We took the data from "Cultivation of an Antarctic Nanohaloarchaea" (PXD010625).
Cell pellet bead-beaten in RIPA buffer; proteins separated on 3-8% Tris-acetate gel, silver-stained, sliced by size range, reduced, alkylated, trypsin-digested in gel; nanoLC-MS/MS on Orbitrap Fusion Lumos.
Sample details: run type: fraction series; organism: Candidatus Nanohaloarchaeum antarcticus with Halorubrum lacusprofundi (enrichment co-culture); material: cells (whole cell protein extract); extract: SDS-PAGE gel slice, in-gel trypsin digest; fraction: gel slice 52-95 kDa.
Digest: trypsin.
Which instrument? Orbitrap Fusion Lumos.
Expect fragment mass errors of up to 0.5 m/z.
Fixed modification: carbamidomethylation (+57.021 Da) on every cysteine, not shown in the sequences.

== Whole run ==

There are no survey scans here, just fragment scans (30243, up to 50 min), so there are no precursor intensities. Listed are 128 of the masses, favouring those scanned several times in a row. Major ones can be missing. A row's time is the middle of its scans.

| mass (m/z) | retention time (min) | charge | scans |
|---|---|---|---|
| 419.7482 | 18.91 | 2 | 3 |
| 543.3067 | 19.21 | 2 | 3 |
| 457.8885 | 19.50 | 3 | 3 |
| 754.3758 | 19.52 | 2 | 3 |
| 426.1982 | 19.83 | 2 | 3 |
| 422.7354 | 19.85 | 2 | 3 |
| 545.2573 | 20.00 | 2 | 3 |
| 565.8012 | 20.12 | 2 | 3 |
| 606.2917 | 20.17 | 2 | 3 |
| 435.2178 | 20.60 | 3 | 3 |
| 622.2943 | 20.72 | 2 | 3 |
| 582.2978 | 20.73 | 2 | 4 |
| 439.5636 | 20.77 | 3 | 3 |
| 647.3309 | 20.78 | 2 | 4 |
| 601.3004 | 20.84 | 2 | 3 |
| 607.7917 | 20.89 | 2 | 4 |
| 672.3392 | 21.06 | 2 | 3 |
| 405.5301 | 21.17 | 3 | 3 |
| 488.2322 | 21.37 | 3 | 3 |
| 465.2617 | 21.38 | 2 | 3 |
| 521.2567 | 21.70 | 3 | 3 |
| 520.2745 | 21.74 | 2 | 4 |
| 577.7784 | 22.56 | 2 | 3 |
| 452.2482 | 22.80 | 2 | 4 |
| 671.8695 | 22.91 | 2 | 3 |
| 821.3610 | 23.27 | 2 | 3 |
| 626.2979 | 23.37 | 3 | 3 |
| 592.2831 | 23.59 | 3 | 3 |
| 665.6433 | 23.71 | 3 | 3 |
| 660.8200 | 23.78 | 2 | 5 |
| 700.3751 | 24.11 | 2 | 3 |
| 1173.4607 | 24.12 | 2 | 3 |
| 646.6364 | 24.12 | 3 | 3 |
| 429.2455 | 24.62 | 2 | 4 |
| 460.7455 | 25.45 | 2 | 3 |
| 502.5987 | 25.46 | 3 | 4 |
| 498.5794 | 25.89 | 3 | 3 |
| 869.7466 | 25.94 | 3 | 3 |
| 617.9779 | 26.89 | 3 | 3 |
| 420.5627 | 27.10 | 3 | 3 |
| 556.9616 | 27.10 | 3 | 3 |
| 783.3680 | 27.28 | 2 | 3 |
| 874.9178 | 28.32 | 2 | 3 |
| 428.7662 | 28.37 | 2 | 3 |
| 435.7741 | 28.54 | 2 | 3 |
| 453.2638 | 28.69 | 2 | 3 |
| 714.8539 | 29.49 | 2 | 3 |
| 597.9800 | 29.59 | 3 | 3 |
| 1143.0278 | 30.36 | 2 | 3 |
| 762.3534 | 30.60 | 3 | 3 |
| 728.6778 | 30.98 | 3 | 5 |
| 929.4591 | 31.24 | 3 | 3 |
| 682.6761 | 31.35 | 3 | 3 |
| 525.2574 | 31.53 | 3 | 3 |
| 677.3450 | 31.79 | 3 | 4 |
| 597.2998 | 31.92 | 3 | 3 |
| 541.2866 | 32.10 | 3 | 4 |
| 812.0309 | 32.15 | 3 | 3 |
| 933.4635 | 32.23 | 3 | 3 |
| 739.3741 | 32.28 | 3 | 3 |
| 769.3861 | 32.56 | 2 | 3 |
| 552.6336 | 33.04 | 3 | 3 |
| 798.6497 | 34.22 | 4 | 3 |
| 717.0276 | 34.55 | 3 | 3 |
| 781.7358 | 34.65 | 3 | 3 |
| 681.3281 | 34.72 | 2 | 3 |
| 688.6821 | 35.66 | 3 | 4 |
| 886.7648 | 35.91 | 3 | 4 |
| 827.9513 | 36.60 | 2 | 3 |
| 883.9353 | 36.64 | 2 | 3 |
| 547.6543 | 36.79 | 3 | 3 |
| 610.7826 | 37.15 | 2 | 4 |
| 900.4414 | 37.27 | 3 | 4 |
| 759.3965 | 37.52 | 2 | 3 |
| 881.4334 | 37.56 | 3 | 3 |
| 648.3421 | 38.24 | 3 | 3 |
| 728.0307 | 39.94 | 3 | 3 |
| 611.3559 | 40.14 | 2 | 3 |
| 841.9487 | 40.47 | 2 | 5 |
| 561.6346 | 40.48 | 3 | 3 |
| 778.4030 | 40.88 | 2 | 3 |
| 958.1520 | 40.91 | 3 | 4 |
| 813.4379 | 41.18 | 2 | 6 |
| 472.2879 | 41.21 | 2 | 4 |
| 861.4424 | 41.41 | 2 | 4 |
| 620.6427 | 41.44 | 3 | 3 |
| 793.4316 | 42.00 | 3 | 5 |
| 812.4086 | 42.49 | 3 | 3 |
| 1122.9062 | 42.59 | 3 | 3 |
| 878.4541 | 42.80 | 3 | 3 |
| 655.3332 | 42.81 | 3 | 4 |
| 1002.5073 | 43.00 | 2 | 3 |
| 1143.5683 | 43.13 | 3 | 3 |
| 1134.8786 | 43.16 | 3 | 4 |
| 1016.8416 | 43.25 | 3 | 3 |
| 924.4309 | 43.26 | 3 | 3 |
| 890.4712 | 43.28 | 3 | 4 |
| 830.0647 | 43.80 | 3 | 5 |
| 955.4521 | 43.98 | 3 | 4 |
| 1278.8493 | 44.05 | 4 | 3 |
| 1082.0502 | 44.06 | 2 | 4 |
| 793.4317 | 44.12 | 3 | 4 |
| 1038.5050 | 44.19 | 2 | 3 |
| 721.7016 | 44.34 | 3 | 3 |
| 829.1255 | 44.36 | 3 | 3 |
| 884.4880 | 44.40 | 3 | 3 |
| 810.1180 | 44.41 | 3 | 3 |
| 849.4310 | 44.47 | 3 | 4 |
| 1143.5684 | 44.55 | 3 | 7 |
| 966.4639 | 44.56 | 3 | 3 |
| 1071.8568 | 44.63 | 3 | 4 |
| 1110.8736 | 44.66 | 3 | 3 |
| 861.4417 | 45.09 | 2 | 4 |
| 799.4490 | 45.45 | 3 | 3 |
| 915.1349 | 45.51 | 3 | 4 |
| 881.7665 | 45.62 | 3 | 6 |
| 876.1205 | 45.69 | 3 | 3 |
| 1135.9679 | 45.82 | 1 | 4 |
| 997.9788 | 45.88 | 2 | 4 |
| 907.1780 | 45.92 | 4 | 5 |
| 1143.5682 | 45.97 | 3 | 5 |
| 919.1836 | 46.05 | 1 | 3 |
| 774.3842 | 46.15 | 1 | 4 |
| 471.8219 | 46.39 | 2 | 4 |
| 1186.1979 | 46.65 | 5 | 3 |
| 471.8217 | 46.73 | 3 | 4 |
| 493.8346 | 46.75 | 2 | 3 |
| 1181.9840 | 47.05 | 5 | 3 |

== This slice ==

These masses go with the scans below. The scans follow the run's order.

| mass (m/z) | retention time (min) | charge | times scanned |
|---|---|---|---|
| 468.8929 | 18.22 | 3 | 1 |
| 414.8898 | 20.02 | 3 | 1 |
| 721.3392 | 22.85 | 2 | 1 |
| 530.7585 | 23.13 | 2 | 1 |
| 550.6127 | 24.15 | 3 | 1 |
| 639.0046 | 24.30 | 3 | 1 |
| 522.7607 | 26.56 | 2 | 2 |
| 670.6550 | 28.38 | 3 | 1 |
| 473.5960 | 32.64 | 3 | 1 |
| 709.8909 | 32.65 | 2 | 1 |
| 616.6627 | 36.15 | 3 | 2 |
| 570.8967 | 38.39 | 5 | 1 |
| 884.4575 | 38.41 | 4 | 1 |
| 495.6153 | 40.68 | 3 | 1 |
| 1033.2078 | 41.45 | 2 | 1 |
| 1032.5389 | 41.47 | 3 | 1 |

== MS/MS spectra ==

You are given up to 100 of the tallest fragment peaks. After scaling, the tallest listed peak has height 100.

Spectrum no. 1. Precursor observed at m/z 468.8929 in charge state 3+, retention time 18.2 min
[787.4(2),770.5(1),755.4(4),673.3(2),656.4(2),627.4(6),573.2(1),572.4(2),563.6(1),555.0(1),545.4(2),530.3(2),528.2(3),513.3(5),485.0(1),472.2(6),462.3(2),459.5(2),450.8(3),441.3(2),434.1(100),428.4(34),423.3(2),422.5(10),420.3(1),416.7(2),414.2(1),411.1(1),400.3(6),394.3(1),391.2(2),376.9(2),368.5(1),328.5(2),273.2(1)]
Putative IDs: no reliable match

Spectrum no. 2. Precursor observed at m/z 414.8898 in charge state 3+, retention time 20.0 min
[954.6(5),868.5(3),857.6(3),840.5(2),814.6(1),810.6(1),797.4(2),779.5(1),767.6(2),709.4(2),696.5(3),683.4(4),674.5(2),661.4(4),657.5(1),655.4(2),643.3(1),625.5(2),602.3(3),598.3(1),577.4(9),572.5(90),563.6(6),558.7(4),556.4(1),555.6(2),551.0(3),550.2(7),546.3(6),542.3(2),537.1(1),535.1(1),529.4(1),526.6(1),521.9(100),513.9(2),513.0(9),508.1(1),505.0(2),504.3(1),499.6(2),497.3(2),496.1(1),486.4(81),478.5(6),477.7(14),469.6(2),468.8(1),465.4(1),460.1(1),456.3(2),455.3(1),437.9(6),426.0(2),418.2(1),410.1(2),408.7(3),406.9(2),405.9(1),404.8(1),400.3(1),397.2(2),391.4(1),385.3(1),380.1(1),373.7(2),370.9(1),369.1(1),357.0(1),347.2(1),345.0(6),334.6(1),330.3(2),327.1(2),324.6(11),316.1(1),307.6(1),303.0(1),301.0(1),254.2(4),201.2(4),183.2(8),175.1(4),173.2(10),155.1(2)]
Putative IDs:
1) VTAPGRDGAAATR | secure, 98%
Peak identities: a2 173.2, y1 175.1, b2-18 183.2, b2 201.2, b3-18 254.2, y10^3 324.6, y9^2 437.9, y10-18^2 or y10-17^2 477.7, y10^2 486.4, y11-18^2 513.0, y11^2 521.9, y6 546.3, y12^2 572.5, y7 661.4

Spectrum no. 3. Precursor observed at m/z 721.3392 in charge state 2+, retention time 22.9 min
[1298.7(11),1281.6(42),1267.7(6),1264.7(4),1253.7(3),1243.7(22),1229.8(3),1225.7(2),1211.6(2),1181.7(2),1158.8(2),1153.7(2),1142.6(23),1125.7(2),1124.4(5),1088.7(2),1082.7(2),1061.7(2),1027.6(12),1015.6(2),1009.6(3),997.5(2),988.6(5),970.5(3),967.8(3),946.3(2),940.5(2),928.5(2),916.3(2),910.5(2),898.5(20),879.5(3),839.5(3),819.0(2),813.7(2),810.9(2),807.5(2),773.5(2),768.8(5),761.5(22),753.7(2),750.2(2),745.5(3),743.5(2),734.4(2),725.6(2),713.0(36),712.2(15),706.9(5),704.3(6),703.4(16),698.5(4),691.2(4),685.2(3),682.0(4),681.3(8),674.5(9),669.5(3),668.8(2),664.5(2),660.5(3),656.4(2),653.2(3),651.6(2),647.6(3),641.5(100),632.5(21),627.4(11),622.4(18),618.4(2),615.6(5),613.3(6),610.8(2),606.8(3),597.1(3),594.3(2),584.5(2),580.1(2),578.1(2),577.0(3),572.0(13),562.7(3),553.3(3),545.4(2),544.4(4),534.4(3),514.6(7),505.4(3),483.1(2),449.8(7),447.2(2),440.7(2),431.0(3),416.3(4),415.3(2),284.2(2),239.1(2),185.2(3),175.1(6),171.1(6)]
Putative IDs: unidentified

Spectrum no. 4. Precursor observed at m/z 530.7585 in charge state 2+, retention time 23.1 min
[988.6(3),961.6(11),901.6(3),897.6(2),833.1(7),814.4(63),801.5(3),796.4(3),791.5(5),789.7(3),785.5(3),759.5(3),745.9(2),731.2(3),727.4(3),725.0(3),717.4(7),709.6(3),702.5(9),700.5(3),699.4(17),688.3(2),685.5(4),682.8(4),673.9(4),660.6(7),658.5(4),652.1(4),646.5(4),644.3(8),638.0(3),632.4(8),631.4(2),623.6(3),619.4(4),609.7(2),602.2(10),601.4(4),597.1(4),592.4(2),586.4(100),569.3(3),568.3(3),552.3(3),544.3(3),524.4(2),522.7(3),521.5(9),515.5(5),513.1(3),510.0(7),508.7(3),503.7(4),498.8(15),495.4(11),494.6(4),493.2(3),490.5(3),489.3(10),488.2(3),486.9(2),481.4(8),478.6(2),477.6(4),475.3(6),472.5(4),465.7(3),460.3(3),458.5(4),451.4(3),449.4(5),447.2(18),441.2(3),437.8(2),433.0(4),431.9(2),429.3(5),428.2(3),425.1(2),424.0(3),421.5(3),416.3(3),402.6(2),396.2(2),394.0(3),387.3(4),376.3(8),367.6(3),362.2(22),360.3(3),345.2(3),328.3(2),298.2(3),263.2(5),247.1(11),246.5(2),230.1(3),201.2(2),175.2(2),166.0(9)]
Putative IDs:
1) VM[Oxidation]DIPENAR | secure, 99%
Peak identities: y1 175.2, b2 247.1, y3 360.3, b3 362.2, a4 447.2, b4 475.3, y4 489.3, y5-18 568.3, y5 586.4, y6 699.4, y6 13C 700.5, y7 814.4, y8 961.6

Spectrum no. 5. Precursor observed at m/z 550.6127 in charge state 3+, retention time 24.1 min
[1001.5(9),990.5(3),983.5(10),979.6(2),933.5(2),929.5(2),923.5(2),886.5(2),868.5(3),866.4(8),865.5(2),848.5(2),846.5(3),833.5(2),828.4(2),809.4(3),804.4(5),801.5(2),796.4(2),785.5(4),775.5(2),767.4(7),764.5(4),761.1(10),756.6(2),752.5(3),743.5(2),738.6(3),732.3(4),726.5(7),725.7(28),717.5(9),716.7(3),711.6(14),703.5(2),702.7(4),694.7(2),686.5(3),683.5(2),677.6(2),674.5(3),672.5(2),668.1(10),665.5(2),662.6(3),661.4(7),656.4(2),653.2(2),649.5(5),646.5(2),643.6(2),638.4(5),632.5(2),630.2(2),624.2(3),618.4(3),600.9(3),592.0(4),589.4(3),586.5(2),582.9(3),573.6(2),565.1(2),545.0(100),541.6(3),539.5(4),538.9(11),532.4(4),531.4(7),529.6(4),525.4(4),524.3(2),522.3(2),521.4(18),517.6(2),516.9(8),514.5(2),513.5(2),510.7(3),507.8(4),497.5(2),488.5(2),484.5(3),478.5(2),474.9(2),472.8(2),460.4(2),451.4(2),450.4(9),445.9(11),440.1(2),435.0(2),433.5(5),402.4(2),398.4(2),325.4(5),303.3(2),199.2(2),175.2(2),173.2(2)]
Putative IDs:
1) EADARIETDKAFQR | secure, 99%
Peak identities: a2 173.2, y11^3 445.9, y3 450.4, y3 13C 451.4, y4 521.4, y4 13C 522.3, precursor-18^3 545.0, y5 649.5, b6 656.4, y11^2 668.1, y12^2 725.7, y13^2 761.1, y6 764.5, b7 785.5, y7 865.5, b8 886.5, b9-18 983.5, b9 1001.5

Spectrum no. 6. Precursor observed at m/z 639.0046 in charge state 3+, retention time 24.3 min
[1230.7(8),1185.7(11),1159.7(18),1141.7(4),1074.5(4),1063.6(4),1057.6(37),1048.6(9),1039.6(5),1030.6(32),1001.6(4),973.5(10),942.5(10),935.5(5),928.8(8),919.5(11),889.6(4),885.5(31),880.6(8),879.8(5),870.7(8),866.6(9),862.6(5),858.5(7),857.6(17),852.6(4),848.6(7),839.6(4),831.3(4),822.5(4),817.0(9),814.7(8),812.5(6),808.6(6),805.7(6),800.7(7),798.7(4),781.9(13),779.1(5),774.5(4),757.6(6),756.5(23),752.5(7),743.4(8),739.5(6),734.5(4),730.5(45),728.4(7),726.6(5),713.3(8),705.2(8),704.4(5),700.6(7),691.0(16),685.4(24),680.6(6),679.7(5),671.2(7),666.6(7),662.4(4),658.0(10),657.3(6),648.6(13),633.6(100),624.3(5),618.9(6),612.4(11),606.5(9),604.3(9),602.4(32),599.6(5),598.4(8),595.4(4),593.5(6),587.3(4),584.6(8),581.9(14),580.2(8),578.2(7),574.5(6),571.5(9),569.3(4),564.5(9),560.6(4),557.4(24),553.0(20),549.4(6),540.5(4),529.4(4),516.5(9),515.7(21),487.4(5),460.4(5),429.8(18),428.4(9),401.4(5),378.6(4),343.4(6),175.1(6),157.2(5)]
Putative IDs:
1) RSAIEQAEGDKQSNIIR | secure, 99%
Peak identities: y1-18 157.2, y1 175.1, y3 401.4, b4 428.4, y7^2 429.8, y8^2 487.4, y9^2 515.7, b5 557.4, y10-18^2 571.5, b11^2 593.5, y5 602.4, b12-18^2 648.6, b6 685.4, y6 730.5, b7 756.5, b7 13C 757.6, b8 885.5, b9 942.5, y8 973.5, y9 1030.6, b10-18 1039.6, b10 1057.6, y10-18 1141.7, y10 1159.7, b11 1185.7, y11 1230.7

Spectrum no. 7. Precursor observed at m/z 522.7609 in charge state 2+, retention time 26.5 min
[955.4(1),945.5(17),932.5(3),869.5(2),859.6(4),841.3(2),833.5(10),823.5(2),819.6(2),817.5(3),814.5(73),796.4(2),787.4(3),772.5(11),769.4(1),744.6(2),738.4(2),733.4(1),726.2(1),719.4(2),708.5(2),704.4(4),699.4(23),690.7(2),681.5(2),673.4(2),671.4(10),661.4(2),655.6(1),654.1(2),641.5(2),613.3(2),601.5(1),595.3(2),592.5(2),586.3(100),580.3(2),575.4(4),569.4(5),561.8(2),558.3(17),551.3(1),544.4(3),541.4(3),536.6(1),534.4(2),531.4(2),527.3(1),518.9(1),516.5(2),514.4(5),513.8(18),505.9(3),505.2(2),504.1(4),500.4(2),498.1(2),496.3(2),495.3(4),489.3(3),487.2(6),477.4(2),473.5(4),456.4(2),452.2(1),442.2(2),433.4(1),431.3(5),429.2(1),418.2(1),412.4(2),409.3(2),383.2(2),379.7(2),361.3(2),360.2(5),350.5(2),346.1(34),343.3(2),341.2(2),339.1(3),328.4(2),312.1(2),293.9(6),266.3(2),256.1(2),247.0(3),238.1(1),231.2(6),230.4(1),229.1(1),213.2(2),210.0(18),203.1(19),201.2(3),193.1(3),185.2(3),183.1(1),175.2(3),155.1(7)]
Relative to scan 4, the neutral mass is about 16.00 Da lighter. Recurring here: that scan's y1, y3, y4, y5, y6 and y7. Moved by the same mass: scan 4's b2 to 231.2, b3 to 346.1, y8 to 945.5.
Putative IDs:
1) VMDIPENAR | secure, 99%
Peak identities: y1 175.2, a2 203.1, b2 231.2, b3 346.1, y3 360.2, a4 431.3, y4 489.3, precursor-18^2 513.8, y5-17 569.4, y5 586.3, y6-18 681.5, y6 699.4, y7 814.5, y8 945.5

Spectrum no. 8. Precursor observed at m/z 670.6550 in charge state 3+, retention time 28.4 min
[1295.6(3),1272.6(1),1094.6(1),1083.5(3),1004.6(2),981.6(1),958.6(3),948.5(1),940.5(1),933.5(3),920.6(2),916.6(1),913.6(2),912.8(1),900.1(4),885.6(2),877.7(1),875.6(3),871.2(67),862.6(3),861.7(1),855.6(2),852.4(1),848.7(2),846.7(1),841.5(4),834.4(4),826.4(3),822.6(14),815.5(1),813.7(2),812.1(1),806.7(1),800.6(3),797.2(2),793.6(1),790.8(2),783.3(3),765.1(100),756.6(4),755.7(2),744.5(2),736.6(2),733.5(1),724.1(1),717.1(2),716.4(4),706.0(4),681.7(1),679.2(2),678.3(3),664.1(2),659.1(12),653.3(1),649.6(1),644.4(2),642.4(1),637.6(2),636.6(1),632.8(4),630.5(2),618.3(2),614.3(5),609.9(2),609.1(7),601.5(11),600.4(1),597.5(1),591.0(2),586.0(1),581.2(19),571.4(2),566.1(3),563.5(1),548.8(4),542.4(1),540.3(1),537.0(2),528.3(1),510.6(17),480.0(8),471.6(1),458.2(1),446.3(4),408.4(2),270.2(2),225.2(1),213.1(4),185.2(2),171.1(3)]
Putative IDs:
1) GLVPDPDDAGDSPRGDGTLR | secure, 99%
Peak identities: b2 171.1, y4 446.3, y9^2 480.0, y15^3 510.6, y11^2 566.1, y17^3 581.2, y12^2 601.5, y13^2 659.1, y15^2 765.1, y16^2 822.6, y17^2 871.2, y9 958.6

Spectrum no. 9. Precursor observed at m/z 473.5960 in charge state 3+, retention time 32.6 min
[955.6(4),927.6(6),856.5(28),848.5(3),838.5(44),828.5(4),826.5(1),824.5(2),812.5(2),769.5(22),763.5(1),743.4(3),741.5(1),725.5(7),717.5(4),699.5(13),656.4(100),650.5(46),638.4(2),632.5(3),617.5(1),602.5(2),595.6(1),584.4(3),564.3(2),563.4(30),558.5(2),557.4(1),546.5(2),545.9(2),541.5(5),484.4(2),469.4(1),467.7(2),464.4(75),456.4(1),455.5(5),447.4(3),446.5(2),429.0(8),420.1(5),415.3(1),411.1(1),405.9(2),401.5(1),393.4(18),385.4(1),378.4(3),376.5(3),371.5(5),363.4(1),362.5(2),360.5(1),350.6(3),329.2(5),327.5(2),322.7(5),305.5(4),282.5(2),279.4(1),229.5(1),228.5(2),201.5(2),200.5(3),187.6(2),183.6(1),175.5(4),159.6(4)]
Putative IDs:
1) VRDLGDISVAAFR | secure, 99%
Peak identities: b3 371.5, y3 393.4, b8^2 429.0, y4-17 447.4, y4 464.4, b4 484.4, b5 541.5, y5-17 546.5, y5 563.4, y5 13C 564.3, y6 650.5, b6 656.4, b7 769.5, b8-18 838.5, b8 856.5, b9 955.6

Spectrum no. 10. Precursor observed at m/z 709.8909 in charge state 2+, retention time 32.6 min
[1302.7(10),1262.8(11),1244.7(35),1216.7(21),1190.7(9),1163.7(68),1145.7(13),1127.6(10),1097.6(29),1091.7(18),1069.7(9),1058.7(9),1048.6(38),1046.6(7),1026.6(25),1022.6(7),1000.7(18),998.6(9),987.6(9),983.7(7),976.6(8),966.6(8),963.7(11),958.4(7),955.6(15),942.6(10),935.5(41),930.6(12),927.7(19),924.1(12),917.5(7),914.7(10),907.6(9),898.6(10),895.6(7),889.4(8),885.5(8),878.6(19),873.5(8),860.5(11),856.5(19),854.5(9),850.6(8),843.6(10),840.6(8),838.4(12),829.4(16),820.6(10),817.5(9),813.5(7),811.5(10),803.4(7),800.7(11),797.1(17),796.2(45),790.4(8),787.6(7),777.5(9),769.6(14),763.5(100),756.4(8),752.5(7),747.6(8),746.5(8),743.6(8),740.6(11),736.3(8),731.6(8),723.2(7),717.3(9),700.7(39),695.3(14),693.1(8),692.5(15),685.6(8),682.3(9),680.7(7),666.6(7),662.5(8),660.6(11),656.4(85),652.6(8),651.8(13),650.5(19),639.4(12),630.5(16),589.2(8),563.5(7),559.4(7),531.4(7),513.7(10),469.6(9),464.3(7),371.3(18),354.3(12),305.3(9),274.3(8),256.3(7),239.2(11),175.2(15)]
The same neutral mass as scan 9, at another charge and at about the same time. The peaks in common include scan 9's b3, b6, b7, b8, b9, y4, y5 and y6.
Putative IDs:
1) VRDLGDISVAAFR | secure, 99%
Peak identities: y1 175.2, b2-17 239.2, b2 256.3, b3-17 354.3, b3 371.3, y4 464.3, y5 563.5, b6-17 639.4, y6 650.5, b6 656.4, y12^2 660.6, precursor-18^2 700.7, y7-17 746.5, b7-17 752.5, y7 763.5, b7 769.6, b8 856.5, y8-18 860.5, y8 878.6, y9-18 917.5, y9 935.5, b9 955.6, a10 998.6, b10 1026.6, y10 1048.6, a11 1069.7, b11 1097.6, y11 1163.7, a12 1216.7, b12 1244.7, y12-17 1302.7

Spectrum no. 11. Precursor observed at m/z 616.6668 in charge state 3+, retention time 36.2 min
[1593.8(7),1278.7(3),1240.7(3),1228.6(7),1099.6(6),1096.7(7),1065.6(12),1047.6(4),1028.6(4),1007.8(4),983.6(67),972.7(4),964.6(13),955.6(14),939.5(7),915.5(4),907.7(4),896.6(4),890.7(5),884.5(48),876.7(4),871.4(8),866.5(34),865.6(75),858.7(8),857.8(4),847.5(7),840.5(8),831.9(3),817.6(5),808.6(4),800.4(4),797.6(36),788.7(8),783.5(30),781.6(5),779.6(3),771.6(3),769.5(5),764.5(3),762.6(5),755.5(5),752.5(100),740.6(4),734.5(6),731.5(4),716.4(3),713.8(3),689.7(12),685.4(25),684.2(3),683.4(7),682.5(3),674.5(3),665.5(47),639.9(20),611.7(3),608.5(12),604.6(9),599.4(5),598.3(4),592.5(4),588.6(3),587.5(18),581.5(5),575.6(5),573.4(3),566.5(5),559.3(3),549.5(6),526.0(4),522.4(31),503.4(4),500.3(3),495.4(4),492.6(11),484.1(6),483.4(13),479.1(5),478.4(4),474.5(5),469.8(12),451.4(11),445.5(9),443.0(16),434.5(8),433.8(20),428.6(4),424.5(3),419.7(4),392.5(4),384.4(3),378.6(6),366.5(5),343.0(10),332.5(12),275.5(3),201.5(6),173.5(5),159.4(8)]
Putative IDs:
1) SDDRIPVTVLSGYLGAGK | secure, 99%
Peak identities: y4 332.5, b6^2 343.0, b8^2 443.0, y5 445.5, b9^2 492.6, a5 559.3, b5 587.5, b5 13C 588.6, b11^2 592.5, y6 608.5, y7 665.5, y8-18 734.5, y8 752.5, b7 783.5, y9-18 847.5, y9 865.6, y9 13C 866.5, b8 884.5, y10 964.6, b9 983.6, y11 1065.6, b10 1096.7, b12 1240.7

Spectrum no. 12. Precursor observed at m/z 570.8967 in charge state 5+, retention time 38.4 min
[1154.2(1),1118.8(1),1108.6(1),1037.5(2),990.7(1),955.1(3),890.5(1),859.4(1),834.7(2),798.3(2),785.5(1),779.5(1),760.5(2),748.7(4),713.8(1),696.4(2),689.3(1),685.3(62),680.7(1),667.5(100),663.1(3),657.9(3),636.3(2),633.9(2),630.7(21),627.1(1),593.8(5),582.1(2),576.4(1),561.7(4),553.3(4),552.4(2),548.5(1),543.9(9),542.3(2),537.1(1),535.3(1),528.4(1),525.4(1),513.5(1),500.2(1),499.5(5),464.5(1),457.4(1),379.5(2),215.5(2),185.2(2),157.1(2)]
Putative IDs: unassigned

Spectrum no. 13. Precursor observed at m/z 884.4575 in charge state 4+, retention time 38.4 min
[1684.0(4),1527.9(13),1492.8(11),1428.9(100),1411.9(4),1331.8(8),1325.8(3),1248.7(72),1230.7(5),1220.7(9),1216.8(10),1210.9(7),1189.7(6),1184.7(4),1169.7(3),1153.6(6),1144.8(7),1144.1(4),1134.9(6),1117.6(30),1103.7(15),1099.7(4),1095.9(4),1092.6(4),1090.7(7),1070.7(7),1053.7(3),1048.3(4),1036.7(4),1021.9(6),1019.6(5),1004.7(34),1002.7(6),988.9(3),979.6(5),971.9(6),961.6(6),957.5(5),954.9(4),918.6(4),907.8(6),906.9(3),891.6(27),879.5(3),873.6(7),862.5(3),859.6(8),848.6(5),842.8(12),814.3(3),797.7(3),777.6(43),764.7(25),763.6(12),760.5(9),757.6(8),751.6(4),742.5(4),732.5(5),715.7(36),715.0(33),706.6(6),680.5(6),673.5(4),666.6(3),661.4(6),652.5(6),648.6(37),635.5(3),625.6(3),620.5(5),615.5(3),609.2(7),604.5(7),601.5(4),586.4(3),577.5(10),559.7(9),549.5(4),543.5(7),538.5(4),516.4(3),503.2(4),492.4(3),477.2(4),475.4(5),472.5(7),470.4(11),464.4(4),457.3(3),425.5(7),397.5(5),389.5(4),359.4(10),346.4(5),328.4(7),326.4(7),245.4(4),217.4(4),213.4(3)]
Putative IDs: unidentified

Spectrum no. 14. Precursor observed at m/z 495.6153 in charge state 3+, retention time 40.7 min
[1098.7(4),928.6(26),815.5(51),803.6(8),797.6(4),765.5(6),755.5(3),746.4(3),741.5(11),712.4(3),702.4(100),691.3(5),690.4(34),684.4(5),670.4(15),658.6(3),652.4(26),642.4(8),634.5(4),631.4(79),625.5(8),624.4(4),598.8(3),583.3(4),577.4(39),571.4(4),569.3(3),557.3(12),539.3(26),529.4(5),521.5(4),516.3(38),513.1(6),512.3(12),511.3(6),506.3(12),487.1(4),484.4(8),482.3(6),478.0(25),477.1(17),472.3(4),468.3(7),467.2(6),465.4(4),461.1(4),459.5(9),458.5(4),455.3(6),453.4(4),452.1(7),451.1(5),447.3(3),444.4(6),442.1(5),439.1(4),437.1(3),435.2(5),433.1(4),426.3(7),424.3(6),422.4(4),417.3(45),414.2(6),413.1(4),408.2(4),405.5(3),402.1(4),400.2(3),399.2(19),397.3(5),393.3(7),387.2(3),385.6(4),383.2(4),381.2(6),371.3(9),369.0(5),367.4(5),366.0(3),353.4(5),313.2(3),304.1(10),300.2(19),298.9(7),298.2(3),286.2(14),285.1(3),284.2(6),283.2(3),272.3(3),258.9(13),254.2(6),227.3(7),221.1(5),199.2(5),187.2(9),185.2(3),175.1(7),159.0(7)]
Putative IDs:
1) GTIDGILLADVIER | secure, 99%
Peak identities: b2 159.0, y1 175.1, b3-18 254.2, y4^2 258.9, b3 272.3, y2-18 286.2, y2 304.1, b4 387.2, y3-18 or y7-18^2 399.2, y3 417.3, b5-18 426.3, y4 516.3, b6-18 539.3, b6 557.3, y5 631.4, b7-18 652.4, b7 670.4, y6-18 684.4, y6 702.4, b8-18 765.5, y7 815.5, y8 928.6, y10 1098.7

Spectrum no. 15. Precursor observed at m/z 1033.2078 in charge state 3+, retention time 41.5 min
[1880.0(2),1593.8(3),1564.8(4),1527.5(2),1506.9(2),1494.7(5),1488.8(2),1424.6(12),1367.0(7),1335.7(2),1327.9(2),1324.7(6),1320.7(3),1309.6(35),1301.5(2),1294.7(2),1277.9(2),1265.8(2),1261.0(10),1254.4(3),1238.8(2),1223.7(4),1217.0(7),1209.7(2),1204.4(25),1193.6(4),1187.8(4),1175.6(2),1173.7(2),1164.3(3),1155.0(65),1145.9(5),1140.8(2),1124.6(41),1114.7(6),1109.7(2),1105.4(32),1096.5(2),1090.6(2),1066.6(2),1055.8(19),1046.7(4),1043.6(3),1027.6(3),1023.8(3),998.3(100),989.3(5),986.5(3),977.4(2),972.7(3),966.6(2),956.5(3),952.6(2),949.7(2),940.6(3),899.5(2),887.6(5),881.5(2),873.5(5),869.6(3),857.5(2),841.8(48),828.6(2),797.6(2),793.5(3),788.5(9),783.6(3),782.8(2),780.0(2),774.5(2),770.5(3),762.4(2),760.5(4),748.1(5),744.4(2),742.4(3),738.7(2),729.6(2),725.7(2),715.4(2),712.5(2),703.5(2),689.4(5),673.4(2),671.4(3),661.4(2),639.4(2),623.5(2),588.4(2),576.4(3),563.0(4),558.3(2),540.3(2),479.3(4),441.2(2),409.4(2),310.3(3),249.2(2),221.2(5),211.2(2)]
Putative IDs:
1) TFDDPLVVVDPTDPTRN[Deamidated]VAAVLSAENLAR picked at isotope +1 | uncertain, 45%
2) TFDDPLVVVDPTDPTRNVAAVLSAENLAR picked at isotope +2 | uncertain, 40%
Peak identities (best match): a2 221.2, b2 249.2, b4 479.3, b5-18 558.3, b5 576.4, a6 661.4, b6-18 671.4, y6 673.4, b6 689.4, y7-18 742.4, y7 760.5, b7 788.5, y15^2 793.5, b8-18 869.6, y8 873.5, b8 887.6, y17^2 899.5, y9 972.7, b9 986.5, y19^2 998.3, b19^2 1027.6, y10 1043.6, y20^2 1055.8, y21^2 1105.4, y11 1114.7, y22^2 1155.0, b23-17^2 or y23^2 1204.4, y24^2 1261.0, y25^2 1309.6, y27^2 1424.6

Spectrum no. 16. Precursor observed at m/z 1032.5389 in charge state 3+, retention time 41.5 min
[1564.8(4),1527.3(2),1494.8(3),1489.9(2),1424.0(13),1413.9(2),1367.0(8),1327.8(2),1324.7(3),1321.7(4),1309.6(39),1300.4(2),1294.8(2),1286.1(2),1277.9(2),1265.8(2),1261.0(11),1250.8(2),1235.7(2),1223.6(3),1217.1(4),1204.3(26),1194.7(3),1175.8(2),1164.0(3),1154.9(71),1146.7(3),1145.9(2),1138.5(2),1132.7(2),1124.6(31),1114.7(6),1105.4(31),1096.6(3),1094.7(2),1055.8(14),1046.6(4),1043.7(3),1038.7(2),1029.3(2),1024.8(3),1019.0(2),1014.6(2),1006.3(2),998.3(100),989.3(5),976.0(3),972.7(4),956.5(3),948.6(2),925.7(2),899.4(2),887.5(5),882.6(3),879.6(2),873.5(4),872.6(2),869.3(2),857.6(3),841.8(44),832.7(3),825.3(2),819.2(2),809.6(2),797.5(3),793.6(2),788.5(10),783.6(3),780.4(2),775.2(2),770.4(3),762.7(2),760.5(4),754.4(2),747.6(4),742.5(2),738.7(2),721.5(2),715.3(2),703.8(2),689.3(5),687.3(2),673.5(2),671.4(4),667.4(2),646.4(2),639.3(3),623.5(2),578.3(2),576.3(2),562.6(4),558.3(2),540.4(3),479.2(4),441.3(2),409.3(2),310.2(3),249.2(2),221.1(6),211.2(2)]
Putative IDs:
1) TFDDPLVVVDPTDPTRNVAAVLSAENLAR | secure, 99%
Peak identities: b2 249.2, b4 479.2, b5 576.3, b6-18 671.4, b6 689.3, y7 760.5, b7 788.5, y16^2 841.8, y8 873.5, b8 887.5, y9 972.7, y19^2 998.3, y10 1043.7, y20^2 1055.8, y21^2 1105.4, y11 1114.7, y22^2 1154.9, y23^2 1204.3, y24^2 1261.0, y25^2 1309.6, y26^2 1367.0, y27^2 1424.0

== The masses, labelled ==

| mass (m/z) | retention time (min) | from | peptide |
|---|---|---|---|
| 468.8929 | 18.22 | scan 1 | no label |
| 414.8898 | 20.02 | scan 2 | VTAPGRDGAAATR |
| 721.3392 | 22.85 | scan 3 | no label |
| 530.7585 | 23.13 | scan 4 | VM[Oxidation]DIPENAR |
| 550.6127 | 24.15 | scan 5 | EADARIETDKAFQR |
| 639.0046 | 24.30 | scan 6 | RSAIEQAEGDKQSNIIR |
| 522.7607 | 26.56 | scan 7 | VMDIPENAR |
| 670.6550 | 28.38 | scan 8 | GLVPDPDDAGDSPRGDGTLR |
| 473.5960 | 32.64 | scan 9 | VRDLGDISVAAFR |
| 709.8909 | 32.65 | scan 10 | VRDLGDISVAAFR |
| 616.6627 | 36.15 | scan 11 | SDDRIPVTVLSGYLGAGK |
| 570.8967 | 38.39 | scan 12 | no label |
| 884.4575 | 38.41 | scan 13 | no label |
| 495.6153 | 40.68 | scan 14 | GTIDGILLADVIER |
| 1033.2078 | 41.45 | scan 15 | TFDDPLVVVDPTDPTRN[Deamidated]VAAVLSAENLAR picked at isotope +1 (uncertain) |
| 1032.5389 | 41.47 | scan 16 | TFDDPLVVVDPTDPTRNVAAVLSAENLAR |